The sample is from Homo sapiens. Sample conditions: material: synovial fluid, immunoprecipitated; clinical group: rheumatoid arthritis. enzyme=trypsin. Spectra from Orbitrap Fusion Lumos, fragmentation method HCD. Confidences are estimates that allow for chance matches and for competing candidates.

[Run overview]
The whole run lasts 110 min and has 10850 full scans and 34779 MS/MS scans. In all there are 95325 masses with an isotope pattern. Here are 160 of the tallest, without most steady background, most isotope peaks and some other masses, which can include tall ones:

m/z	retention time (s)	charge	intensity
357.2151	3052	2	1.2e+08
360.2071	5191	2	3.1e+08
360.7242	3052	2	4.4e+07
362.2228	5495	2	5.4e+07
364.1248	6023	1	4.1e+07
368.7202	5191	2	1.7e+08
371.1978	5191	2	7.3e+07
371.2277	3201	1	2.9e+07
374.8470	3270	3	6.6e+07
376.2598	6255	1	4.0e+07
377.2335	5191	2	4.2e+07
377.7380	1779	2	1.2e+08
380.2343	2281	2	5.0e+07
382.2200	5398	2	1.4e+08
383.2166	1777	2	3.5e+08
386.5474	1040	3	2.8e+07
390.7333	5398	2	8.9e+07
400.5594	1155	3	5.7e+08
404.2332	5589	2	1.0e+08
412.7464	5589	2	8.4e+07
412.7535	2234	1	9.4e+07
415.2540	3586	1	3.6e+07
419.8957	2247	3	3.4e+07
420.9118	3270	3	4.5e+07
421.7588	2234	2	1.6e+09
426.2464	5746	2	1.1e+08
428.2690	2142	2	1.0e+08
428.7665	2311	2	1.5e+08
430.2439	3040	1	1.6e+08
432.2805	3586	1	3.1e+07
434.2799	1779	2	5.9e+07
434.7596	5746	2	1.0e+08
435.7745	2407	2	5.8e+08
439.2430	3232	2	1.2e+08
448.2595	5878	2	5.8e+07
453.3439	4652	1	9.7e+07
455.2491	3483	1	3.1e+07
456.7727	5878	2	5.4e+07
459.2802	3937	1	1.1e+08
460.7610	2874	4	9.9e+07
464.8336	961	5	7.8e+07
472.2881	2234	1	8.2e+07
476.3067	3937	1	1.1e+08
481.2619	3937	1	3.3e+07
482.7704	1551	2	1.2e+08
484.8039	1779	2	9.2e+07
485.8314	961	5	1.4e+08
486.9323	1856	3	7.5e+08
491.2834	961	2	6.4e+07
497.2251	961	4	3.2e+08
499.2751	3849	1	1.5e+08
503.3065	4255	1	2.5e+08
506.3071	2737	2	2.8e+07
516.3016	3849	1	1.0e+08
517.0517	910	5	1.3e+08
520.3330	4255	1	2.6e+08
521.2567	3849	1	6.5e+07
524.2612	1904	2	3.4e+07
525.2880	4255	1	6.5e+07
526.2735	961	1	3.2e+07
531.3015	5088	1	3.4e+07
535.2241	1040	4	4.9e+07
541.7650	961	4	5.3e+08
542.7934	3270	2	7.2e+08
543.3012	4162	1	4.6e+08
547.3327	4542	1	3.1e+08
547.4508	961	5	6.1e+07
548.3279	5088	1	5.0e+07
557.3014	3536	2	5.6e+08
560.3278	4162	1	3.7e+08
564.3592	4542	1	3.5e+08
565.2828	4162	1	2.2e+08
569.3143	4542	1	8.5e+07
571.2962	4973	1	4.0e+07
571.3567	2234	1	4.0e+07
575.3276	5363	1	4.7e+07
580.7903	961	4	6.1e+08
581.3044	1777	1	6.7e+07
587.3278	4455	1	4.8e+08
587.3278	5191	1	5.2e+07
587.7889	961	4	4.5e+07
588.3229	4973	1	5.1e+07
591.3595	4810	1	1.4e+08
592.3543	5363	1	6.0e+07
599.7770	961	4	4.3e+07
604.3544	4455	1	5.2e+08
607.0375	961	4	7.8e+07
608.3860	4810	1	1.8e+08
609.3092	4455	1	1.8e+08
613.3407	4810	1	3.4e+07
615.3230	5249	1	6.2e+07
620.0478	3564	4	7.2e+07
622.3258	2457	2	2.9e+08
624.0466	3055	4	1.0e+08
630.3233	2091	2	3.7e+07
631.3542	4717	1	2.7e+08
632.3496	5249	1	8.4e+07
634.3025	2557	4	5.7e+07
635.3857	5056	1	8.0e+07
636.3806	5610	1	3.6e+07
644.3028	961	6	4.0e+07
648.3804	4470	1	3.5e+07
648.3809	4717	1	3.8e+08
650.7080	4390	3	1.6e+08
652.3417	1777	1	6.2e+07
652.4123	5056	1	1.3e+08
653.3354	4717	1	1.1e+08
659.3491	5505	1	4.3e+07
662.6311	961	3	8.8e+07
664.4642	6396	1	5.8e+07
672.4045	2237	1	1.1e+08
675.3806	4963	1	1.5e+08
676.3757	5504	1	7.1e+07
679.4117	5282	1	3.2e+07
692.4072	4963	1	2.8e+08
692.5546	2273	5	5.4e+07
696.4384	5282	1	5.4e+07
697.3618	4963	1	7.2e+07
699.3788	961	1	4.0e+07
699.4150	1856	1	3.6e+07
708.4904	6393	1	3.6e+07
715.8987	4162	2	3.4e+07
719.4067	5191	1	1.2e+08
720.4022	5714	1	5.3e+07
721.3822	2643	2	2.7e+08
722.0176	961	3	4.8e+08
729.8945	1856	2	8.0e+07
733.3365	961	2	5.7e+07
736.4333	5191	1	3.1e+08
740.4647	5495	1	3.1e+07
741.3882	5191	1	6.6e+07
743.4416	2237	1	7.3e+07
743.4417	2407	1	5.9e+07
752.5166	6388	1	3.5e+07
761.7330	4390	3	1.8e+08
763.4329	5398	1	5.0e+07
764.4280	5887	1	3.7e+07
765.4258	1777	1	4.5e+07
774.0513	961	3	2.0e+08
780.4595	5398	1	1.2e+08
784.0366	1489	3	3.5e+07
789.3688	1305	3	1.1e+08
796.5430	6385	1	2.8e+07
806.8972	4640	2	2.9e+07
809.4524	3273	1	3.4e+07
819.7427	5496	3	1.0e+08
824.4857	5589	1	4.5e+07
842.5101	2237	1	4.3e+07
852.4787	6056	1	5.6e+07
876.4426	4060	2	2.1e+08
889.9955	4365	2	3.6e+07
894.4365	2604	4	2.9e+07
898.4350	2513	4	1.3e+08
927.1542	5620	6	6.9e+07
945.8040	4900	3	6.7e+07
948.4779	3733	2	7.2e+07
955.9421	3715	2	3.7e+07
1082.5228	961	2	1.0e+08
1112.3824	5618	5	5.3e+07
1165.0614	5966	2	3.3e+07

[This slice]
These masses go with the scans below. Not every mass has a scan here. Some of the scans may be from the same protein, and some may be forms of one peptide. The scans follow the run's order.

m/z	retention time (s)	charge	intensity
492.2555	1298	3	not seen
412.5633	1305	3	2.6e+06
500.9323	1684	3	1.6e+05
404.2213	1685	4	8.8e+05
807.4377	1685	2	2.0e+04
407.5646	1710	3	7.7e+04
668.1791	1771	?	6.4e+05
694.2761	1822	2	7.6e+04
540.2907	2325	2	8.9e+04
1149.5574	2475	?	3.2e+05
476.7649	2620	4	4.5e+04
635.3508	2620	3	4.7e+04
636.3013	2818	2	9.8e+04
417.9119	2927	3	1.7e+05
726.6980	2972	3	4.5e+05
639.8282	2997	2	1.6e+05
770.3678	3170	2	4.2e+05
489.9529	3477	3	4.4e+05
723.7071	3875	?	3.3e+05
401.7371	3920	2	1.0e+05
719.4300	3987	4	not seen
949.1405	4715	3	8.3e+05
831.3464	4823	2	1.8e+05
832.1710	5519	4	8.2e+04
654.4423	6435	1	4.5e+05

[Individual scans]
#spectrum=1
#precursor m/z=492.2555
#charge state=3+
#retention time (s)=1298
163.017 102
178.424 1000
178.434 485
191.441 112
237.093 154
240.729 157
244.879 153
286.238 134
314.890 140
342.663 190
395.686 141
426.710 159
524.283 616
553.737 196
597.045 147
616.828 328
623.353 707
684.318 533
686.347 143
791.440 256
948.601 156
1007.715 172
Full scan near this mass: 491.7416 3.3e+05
Peak annotations: 524.283 y4; 623.353 y5 +V; 791.440 y7 +PA; 616.828 y11++; 684.318 b6; 342.663 b6++; 426.710 b8++ +PA
Top candidate: NQNRGNPAVSYVR
ID confidence: highly likely, 90%

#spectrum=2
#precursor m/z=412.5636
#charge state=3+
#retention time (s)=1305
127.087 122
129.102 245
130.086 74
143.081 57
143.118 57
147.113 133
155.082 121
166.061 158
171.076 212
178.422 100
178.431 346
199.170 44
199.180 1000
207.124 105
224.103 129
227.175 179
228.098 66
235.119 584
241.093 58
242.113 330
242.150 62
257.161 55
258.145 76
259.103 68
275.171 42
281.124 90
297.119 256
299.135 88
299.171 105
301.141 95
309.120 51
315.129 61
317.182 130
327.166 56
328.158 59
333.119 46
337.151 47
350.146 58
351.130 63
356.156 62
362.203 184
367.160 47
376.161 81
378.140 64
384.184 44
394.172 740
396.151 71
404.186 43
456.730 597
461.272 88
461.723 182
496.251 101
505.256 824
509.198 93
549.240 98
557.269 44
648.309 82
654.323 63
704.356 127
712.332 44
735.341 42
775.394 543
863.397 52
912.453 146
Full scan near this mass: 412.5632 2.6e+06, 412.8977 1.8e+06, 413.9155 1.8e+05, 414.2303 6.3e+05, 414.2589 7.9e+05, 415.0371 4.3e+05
Peak annotations: 147.113 y1 +K; 275.171 y2 +Q; 362.203 y3 +S; 461.272 y4 +V; 704.356 y6 +NE; 775.394 y7 +A; 912.453 y8 +H; 456.730 y8++; 505.256 y9++ +P; 227.175 b2 +LL; 129.102 y1-H2O; 130.086 y1-NH3; 257.161 y2-H2O; 258.145 y2-NH3; 496.251 y9-H2O++; 199.180 a2; 207.124 int PH-CO; 235.119 int PH; 297.119 int ANE-H2O; 315.129 int ANE; 549.240 int PHANE; 648.309 int PHANEV
Top candidate: LLPHANEVSQK
ID confidence: almost certain, 99%

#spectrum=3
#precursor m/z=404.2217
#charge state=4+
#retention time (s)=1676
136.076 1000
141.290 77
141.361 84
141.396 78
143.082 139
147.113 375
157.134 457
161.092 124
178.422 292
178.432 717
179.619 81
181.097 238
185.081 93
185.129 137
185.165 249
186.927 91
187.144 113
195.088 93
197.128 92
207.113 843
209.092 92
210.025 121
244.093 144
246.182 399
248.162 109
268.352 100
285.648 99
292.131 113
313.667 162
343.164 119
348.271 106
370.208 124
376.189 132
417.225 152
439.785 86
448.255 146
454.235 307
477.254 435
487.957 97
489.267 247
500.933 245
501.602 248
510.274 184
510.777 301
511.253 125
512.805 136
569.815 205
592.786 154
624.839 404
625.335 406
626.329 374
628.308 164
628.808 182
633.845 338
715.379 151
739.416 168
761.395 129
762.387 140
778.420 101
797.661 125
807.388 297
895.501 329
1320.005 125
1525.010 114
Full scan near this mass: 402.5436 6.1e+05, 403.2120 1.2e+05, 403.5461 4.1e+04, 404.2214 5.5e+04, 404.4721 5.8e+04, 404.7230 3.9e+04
Peak annotations: 147.113 y1 +K; 246.182 y2 +V; 489.267 y4 +NE; 626.329 y5 +H; 313.667 y5++; 739.416 y6 +L; 370.208 y6++; 895.501 y8 +GV; 448.255 y8++; 569.815 y10++ +DK; 633.845 y11++ +Q; 715.379 y12++ +Y; 477.254 y12+++; 500.933 y13+++ +A; 185.129 b2 +LA; 624.839 y11-H2O++; 625.335 y11-NH3++; 157.134 a2; 244.093 int QD; 292.131 int YQ; 343.164 int NEV; 136.076 imm. Y
Top candidate: LAYQDKGVLHNEVK
ID confidence: almost certain, 99%

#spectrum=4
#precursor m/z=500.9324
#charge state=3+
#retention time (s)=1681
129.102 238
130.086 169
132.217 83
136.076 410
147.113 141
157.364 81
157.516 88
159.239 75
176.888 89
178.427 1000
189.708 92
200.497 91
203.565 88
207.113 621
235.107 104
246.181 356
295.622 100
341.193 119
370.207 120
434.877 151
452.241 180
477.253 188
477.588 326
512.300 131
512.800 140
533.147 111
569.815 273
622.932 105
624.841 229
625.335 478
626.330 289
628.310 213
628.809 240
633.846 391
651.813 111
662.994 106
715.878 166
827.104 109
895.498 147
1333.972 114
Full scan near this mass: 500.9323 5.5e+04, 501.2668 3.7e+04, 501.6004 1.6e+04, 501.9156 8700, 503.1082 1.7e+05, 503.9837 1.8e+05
Compared with scan 3, the neutral mass is about 113.08 Da lighter. The two peak together, so the shorter may have broken off the longer in the ion source. The peaks in common include that scan's y1, y2, y5, y6++, y8, y10++, y11++ and y12+++.
Peak annotations: 147.113 y1 +K; 246.181 y2 +V; 626.330 y5 +HNE; 370.207 y6++ +L; 895.498 y8 +GV; 512.300 y9++ +K; 569.815 y10++ +D; 633.846 y11++ +Q; 477.253 y12+++ +Y; 235.107 b2 +AY; 628.310 b11++; 129.102 y1-H2O; 130.086 y1-NH3; 624.841 y11-H2O++; 625.335 y11-NH3++; 207.113 a2; 136.076 imm. Y; 477.588 y12+++ isotope; 512.800 y9++ isotope; 628.809 b11++ isotope
Top candidate: AYQDKGVLHNEVK
ID confidence: almost certain, 99%

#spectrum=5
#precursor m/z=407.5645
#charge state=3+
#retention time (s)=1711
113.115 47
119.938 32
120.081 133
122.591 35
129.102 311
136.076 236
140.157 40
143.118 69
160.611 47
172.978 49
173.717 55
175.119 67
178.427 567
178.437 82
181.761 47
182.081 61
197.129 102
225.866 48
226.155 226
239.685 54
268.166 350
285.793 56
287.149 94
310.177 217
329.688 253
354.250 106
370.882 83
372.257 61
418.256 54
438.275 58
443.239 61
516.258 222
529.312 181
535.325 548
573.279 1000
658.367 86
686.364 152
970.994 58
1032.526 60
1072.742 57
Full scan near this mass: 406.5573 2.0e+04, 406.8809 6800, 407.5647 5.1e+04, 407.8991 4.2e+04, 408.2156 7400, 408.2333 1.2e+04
Peak annotations: 182.081 y1 +Y; 310.177 y2 +K; 438.275 y3 +K; 535.325 y4 +P; 268.166 y4++; 516.258 b4; 573.279 b5 +G; 686.364 b6 +L; 287.149 b2-NH3; 658.367 a6; 226.155 int PK; 354.250 int PKK; 120.081 imm. F; 136.076 imm. Y
Top candidate: FRPDGLPKKY
ID confidence: almost certain, 99%

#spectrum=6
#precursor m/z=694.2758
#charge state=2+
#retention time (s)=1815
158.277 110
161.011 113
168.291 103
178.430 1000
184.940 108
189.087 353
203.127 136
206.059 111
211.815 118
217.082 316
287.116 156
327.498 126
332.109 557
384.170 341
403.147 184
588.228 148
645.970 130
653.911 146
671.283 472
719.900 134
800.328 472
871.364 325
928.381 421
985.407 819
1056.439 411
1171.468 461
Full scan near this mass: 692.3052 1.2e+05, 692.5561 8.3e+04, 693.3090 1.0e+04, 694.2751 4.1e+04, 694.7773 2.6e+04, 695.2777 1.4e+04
Peak annotations: 287.116 y2 +HM; 384.170 y3 +P; 671.283 y6 +GET; 800.328 y7 +E; 871.364 y8 +A; 928.381 y9 +G; 985.407 y10 +G; 1056.439 y11 +A; 1171.468 y12 +D; 217.082 b2 +SE; 332.109 b3 +D; 403.147 b4 +A; 588.228 b7 +GGA; 189.087 a2
Top candidate: SEDAGGAEGETPHM
ID confidence: almost certain, 99%

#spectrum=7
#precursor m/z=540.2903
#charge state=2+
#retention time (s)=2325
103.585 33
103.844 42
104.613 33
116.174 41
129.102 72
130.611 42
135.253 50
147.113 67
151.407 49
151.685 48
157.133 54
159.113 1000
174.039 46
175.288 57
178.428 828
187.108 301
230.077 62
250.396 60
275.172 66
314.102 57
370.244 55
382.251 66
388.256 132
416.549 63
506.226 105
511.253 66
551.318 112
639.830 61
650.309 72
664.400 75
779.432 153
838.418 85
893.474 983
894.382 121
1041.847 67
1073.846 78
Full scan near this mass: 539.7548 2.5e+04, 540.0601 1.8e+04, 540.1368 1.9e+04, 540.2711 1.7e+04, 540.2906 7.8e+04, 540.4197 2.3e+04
Peak annotations: 147.113 y1 +K; 275.172 y2 +Q; 388.256 y3 +I; 551.318 y4 +Y; 664.400 y5 +L; 779.432 y6 +D; 893.474 y7 +N; 187.108 b2 +SV; 129.102 y1-H2O; 370.244 y3-H2O; 511.253 b5-H2O; 159.113 a2; 230.077 int ND; 506.226 int NDLY
Top candidate: SVNDLYIQK
ID confidence: almost certain, 99%

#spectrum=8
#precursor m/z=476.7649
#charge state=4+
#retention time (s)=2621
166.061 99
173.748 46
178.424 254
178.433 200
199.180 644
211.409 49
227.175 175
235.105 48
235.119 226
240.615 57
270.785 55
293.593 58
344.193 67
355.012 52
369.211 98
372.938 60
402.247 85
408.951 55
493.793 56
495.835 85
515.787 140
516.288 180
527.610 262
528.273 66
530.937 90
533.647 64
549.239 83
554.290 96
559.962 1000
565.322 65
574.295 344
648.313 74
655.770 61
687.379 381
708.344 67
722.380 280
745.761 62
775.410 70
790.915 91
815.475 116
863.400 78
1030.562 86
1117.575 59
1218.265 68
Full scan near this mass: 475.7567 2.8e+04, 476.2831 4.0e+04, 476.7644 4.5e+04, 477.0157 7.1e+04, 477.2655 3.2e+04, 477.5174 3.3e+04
Compared with scan 2, the neutral mass is about 668.36 Da heavier. Recurring here: that scan's b2. Moved by the same mass, divided by the ion's charge: that scan's y1 to 815.475 (y7 here), y3 to 1030.562 (y9 here), y8++ to 790.915 (y14++ here).
Peak annotations: 402.247 y3 +NLR; 574.295 y5 +GD; 687.379 y6 +I; 344.193 y6++; 815.475 y7 +K; 1030.562 y9 +SQ; 515.787 y9++; 565.322 y10++ +V; 722.380 y13++ +ANE; 790.915 y14++ +H; 527.610 y14+++; 559.962 y15+++ +P; 227.175 b2 +LL; 775.410 b7; 199.180 a2; 235.119 int PH; 549.239 int PHANE; 648.313 int PHANEV; 516.288 y9++ isotope
Top candidate: LLPHANEVSQKIGDNLR
ID confidence: almost certain, 99%

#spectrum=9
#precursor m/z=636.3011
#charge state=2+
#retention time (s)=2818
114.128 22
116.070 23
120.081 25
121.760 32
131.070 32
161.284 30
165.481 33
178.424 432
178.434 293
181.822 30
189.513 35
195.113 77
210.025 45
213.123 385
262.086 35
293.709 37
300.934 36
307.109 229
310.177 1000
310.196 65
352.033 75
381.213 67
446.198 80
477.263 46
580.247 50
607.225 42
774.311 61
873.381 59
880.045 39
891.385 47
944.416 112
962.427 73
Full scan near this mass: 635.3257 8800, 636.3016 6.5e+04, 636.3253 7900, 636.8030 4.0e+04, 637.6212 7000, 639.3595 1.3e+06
Peak annotations: 116.070 y1 +P; 213.123 y2 +P; 310.177 y3 +P; 381.213 y4 +A; 891.385 b9; 962.427 b10 +A; 195.113 y2-H2O; 774.311 b8-H2O; 873.381 b9-H2O; 944.416 b10-H2O
Top candidate: C(cam)SGTEASVVAPPP
ID confidence: highly likely, 90%

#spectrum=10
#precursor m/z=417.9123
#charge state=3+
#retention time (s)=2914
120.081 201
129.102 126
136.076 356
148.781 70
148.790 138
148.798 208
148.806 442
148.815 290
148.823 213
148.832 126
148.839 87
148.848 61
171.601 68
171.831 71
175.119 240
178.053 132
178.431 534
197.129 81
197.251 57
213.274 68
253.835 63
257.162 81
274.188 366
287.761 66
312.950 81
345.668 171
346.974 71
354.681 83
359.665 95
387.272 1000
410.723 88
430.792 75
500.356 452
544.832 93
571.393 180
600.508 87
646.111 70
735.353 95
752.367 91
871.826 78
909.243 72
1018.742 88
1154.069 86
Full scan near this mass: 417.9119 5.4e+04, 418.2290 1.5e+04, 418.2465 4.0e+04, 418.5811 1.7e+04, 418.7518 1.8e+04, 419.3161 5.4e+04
Peak annotations: 175.119 y1 +R; 274.188 y2 +V; 387.272 y3 +L; 500.356 y4 +L; 571.393 y5 +A; 544.832 y9++; 752.367 b6; 257.162 y2-NH3; 735.353 b6-NH3; 120.081 imm. F; 136.076 imm. Y
Top candidate: YKFQNALLVR
ID confidence: almost certain, 99%

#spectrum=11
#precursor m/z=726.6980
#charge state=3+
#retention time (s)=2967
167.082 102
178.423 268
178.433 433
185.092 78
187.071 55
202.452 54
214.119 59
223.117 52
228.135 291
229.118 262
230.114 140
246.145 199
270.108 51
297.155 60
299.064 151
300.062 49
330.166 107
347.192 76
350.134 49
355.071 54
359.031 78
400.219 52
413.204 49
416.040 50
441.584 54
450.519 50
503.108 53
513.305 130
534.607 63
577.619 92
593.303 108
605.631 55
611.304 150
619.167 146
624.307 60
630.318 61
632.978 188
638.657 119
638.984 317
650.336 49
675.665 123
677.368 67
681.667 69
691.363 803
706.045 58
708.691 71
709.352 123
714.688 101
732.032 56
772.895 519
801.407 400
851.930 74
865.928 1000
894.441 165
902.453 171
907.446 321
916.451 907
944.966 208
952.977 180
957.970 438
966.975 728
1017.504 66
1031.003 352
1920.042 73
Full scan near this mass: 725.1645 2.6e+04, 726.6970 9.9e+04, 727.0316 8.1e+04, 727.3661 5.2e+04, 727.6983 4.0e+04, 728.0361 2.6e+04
Peak annotations: 246.145 y2 +QV; 347.192 y3 +T; 593.303 b10++; 691.363 b12++ +PV; 772.895 b13++ +Y; 801.407 b14++ +G; 865.928 b15++ +E; 916.451 b16++ +T; 966.975 b17++ +T; 1031.003 b18++ +Q; 228.135 y2-H2O; 229.118 y2-NH3; 330.166 y3-NH3; 907.446 b16-H2O++; 957.970 b17-H2O++; 187.071 int GE; 230.114 int TQ; 350.134 int YGE
Top candidate: C(cam)PGRRPALNYPVYGETTQV
ID confidence: highly likely, 90%

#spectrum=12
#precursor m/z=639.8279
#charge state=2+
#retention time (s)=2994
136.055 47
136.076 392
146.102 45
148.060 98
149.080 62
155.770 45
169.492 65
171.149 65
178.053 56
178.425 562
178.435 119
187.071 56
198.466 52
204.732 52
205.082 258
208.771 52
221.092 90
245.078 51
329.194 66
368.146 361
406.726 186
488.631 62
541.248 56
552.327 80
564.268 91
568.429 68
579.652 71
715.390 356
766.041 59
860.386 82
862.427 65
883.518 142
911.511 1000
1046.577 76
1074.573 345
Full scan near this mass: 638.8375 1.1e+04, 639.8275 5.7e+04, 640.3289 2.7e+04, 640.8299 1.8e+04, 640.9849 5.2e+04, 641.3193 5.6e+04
Peak annotations: 148.060 y1 +E; 205.082 y2 +G; 368.146 y3 +Y; 564.268 y5 +PV; 552.327 b5; 715.390 b6 +Y; 406.726 b7++ +P; 911.511 b8 +V; 1074.573 b9 +Y; 187.071 y2-H2O; 883.518 a8; 1046.577 a9; 221.092 int YG; 136.076 imm. Y
Top candidate: RPALNYPVYGE
ID confidence: almost certain, 99%

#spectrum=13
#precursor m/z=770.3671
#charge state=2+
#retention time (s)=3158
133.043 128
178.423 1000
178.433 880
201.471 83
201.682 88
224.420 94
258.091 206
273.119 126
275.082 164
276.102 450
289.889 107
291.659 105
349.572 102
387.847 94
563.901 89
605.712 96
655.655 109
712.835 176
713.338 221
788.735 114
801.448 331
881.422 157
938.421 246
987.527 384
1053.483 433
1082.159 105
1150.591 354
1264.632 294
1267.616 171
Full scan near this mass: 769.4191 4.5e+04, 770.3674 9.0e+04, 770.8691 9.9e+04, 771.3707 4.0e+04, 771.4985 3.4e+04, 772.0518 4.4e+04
Peak annotations: 276.102 y2 +C(cam)P; 1053.483 y8; 1267.616 y10 +TL; 273.119 b3 +SGQ; 801.448 b8; 987.527 b9 +W; 1150.591 b10 +Y; 1264.632 b11 +N; 712.835 b12++ +C(cam); 258.091 y2-H2O; 133.043 imm. C(cam); 713.338 b12++ isotope
Top candidate: SGQTLSKVWYNC(cam)P
ID confidence: almost certain, 99%

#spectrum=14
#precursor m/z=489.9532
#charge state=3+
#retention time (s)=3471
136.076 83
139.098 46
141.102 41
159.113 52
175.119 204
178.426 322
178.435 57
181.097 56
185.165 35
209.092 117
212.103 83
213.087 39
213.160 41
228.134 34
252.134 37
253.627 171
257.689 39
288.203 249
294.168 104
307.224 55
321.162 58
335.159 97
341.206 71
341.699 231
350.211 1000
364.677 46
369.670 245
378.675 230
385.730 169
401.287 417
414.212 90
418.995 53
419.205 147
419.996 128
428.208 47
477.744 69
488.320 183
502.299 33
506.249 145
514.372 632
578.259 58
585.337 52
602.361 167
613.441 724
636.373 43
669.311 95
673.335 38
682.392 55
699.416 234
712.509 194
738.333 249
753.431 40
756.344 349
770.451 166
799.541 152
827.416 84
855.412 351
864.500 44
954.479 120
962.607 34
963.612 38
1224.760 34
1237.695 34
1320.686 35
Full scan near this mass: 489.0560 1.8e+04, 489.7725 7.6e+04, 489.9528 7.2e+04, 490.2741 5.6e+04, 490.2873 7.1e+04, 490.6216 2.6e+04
Peak annotations: 175.119 y1 +R; 288.203 y2 +L; 401.287 y3 +L; 514.372 y4 +L; 257.689 y4++; 613.441 y5 +V; 307.224 y5++; 712.509 y6 +V; 799.541 y7 +S; 962.607 y8 +Y; 294.168 b2 +RH; 506.249 b4 +PD; 253.627 b4++; 669.311 b5 +Y; 335.159 b5++; 756.344 b6 +S; 378.675 b6++; 855.412 b7 +V; 428.208 b7++; 954.479 b8 +V; 477.744 b8++; 738.333 b6-H2O; 369.670 b6-H2O++; 419.205 b7-H2O++; 827.416 a7; 185.165 int VL-CO; 213.087 int PD; 213.160 int VL; 136.076 imm. Y; 963.612 y8 isotope
Top candidate: RHPDYSVVLLLR
ID confidence: almost certain, 99%

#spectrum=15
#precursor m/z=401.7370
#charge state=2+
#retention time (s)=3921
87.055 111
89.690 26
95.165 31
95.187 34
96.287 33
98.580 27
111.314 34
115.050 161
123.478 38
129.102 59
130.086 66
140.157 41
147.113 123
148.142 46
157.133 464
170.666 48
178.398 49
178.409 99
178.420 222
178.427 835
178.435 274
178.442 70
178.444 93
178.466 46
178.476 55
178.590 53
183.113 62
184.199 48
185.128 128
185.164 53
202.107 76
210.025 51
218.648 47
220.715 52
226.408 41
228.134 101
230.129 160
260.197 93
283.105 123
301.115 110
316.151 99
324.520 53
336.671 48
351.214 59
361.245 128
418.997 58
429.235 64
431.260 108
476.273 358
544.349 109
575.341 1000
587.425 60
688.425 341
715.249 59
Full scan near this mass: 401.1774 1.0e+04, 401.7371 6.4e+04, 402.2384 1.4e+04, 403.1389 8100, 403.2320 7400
Peak annotations: 147.113 y1 +K; 260.197 y2 +L; 476.273 y4 +TD; 575.341 y5 +V; 688.425 y6 +L; 228.134 b2 +NL; 129.102 y1-H2O; 130.086 y1-NH3; 230.129 y4-NH3++; 87.055 a1; 316.151 int VTD; 429.235 int LVTD
Top candidate: NLVTDLK
ID confidence: more likely than not, 80%

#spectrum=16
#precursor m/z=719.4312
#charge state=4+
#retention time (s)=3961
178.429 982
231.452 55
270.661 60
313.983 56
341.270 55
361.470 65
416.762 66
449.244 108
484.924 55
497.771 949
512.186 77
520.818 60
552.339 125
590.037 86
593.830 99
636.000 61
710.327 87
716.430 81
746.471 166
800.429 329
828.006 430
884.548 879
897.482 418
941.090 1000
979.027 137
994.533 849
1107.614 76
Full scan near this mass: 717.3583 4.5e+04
Peak annotations: 800.429 y7; 897.482 y8 +P; 449.244 y8++; 994.533 y9 +P; 497.771 y9++; 1107.614 y10 +L; 746.471 b14++; 828.006 b15++ +Y; 552.339 b15+++; 884.548 b16++ +I; 590.037 b16+++; 941.090 b17++ +L
Top candidate: TISKIKGLVRAPQVYILPPPAEQLSR
ID confidence: highly likely, 90%

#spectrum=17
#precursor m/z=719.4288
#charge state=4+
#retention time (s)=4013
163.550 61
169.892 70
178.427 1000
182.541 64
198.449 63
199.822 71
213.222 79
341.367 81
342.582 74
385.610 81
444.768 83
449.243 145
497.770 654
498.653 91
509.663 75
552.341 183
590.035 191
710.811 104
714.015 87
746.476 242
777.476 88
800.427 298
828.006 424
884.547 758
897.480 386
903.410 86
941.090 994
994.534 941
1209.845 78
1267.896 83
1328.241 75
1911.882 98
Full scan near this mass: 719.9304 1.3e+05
The same precursor as scan 16. Shared peaks include that scan's b16++, b16+++, b17++, y7, y8, y8++, y9 and y9++.
Peak annotations: 800.427 y7; 897.480 y8 +P; 449.243 y8++; 994.534 y9 +P; 497.770 y9++; 746.476 b14++; 828.006 b15++ +Y; 552.341 b15+++; 884.547 b16++ +I; 590.035 b16+++; 941.090 b17++ +L
Top candidate: TISKIKGLVRAPQVYILPPPAEQLSR
ID confidence: about even, 60%

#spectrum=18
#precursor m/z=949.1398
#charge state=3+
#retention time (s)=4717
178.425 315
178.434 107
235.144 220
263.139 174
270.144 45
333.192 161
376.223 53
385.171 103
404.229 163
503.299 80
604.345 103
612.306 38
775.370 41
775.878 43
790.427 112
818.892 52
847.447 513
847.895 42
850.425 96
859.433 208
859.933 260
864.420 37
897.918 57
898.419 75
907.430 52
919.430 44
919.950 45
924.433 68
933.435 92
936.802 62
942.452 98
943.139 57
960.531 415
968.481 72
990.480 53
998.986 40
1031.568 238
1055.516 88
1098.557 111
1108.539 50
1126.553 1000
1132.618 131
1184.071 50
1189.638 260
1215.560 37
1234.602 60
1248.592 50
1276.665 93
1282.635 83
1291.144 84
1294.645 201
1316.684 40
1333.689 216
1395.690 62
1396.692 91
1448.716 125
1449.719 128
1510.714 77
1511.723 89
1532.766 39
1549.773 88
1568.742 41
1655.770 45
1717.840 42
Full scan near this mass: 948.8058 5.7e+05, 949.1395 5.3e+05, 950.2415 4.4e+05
Peak annotations: none made
Top candidate: no reliable match
A peptide near this m/z would explain some peaks: YVLTGRYDSAPATDGSGTALGWTVAWK, charge 3, m/z 948.47; its peaks: 263.139 b2; 333.192 y2; 376.223 b3; 404.229 y3; 503.299 y4; 604.345 y5; 790.427 y6; 847.447 y7; 960.531 y8; 968.481 b8; 1031.568 y9; 1055.516 b9; 1126.553 b10; 1132.618 y10; 1189.638 y11; 1276.665 y12; 1294.645 b12; 1333.689 y13; 1395.690 b13; 1448.716 y14; 1510.714 b14; 1549.773 y15

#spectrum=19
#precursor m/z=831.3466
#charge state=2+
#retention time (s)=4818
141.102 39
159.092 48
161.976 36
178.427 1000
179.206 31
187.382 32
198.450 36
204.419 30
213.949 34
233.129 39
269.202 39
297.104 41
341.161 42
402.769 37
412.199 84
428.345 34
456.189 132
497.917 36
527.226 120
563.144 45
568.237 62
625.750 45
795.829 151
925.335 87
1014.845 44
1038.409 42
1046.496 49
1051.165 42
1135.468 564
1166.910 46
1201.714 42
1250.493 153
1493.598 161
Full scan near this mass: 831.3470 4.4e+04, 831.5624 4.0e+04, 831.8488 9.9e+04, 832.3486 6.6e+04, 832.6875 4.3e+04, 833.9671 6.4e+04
Peak annotations: 925.335 y6; 1038.409 y7 +L; 1135.468 y8 +P; 568.237 y8++; 1250.493 y9 +D; 625.750 y9++; 1493.598 y11 +GW; 795.829 y12++ +P; 412.199 b4; 527.226 b5 +D; 141.102 a2; 341.161 int PGW; 456.189 int PGWD; 159.092 imm. W
Top candidate: APGWDPLC(cam)WDEC(cam)R
ID confidence: almost certain, 99%

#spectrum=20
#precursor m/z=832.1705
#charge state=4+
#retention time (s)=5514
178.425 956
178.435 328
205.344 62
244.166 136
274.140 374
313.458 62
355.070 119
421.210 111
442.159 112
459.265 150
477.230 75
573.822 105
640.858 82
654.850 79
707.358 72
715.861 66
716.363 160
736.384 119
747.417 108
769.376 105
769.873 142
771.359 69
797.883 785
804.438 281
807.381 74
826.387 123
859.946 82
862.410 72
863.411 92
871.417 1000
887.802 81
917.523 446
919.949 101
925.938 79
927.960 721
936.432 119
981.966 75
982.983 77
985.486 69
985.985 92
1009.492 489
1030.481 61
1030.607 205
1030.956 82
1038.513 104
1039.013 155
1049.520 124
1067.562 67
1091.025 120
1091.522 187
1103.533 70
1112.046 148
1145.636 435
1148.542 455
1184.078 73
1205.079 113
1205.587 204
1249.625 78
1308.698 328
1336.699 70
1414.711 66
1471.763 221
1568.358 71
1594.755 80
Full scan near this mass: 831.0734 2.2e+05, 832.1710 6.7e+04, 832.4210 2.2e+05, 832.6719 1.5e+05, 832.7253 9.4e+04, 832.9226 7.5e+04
Peak annotations: 477.230 y4; 807.381 y7 +DSK; 936.432 y8 +E; 1049.520 y9 +L; 1249.625 y11 +TV; 769.376 y14++ +NSS; 1594.755 y15 +G; 797.883 y15++; 871.417 y16++ +F; 927.960 y17++ +L; 1009.492 y18++ +Y; 747.417 b6; 804.438 b7 +G; 917.523 b8 +L; 459.265 b8++; 1030.607 b9 +I; 1145.636 b10 +D; 862.410 y16-H2O++; 985.486 b17-NH3++; 1414.711 b25-H2O++; 769.873 y14++ isotope; 985.985 b17-NH3++ isotope
Top candidate: SRVYLQGLIDC(cam)YLFGNSSTVLEDSKSNEK via the M+3 peak
ID confidence: highly likely, 90%

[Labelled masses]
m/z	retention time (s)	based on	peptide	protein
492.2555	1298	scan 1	NQNRGNPAVSYVR	FCGBP
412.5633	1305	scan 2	LLPHANEVSQK	APOA4
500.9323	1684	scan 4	AYQDKGVLHNEVK	PRG4
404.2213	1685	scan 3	LAYQDKGVLHNEVK	PRG4
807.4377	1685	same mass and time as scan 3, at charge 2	LAYQDKGVLHNEVK	PRG4
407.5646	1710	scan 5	FRPDGLPKKY	SAA4
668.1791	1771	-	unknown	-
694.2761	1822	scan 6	SEDAGGAEGETPHM	PRG4
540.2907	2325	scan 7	SVNDLYIQK	SERPIND1
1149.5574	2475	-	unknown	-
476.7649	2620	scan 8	LLPHANEVSQKIGDNLR	APOA4
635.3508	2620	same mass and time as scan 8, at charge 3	LLPHANEVSQKIGDNLR	APOA4
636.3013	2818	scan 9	C(cam)SGTEASVVAPPP	PLG
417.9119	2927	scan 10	YKFQNALLVR	ALB
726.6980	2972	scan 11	C(cam)PGRRPALNYPVYGETTQV	PRG4
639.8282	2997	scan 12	RPALNYPVYGE	PRG4
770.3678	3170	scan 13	SGQTLSKVWYNC(cam)P	PRG4
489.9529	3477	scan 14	RHPDYSVVLLLR	ALB
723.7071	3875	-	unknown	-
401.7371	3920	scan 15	NLVTDLK (uncertain)	-
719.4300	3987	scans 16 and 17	TISKIKGLVRAPQVYILPPPAEQLSR	-
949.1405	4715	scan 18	unknown	-
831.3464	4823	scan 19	APGWDPLC(cam)WDEC(cam)R	FCGBP
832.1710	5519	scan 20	SRVYLQGLIDC(cam)YLFGNSSTVLEDSKSNEK via the M+3 peak	SAA4
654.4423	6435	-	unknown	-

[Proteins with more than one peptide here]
- Scans 1 and 19: 2 peptides of IgGFc-binding protein (FCGBP, Q9Y6R7). These scans cover residues 1721-1733 and 1846-1858 of its 5405 residues.
- Scans 2 and 8: 2 peptides of Apolipoprotein A-IV (APOA4, P06727). These scans cover residues 113-129 of its 396 residues.
- Scans 3, 4, 6, 11, 12 and 13: 6 peptides of Proteoglycan 4 (PRG4, Q92954). These scans cover residues 1094-1107, 1281-1299, 1325-1338 and 1392-1404 of its 1404 residues.
- Scans 5 and 20: 2 peptides of Serum amyloid A-4 protein (SAA4, P35542). These scans cover residues 79-107 and 121-130 of its 130 residues.
- Scans 10 and 14: 2 peptides of Albumin (ALB, P02768). These scans cover residues 361-372 and 425-434 of its 609 residues.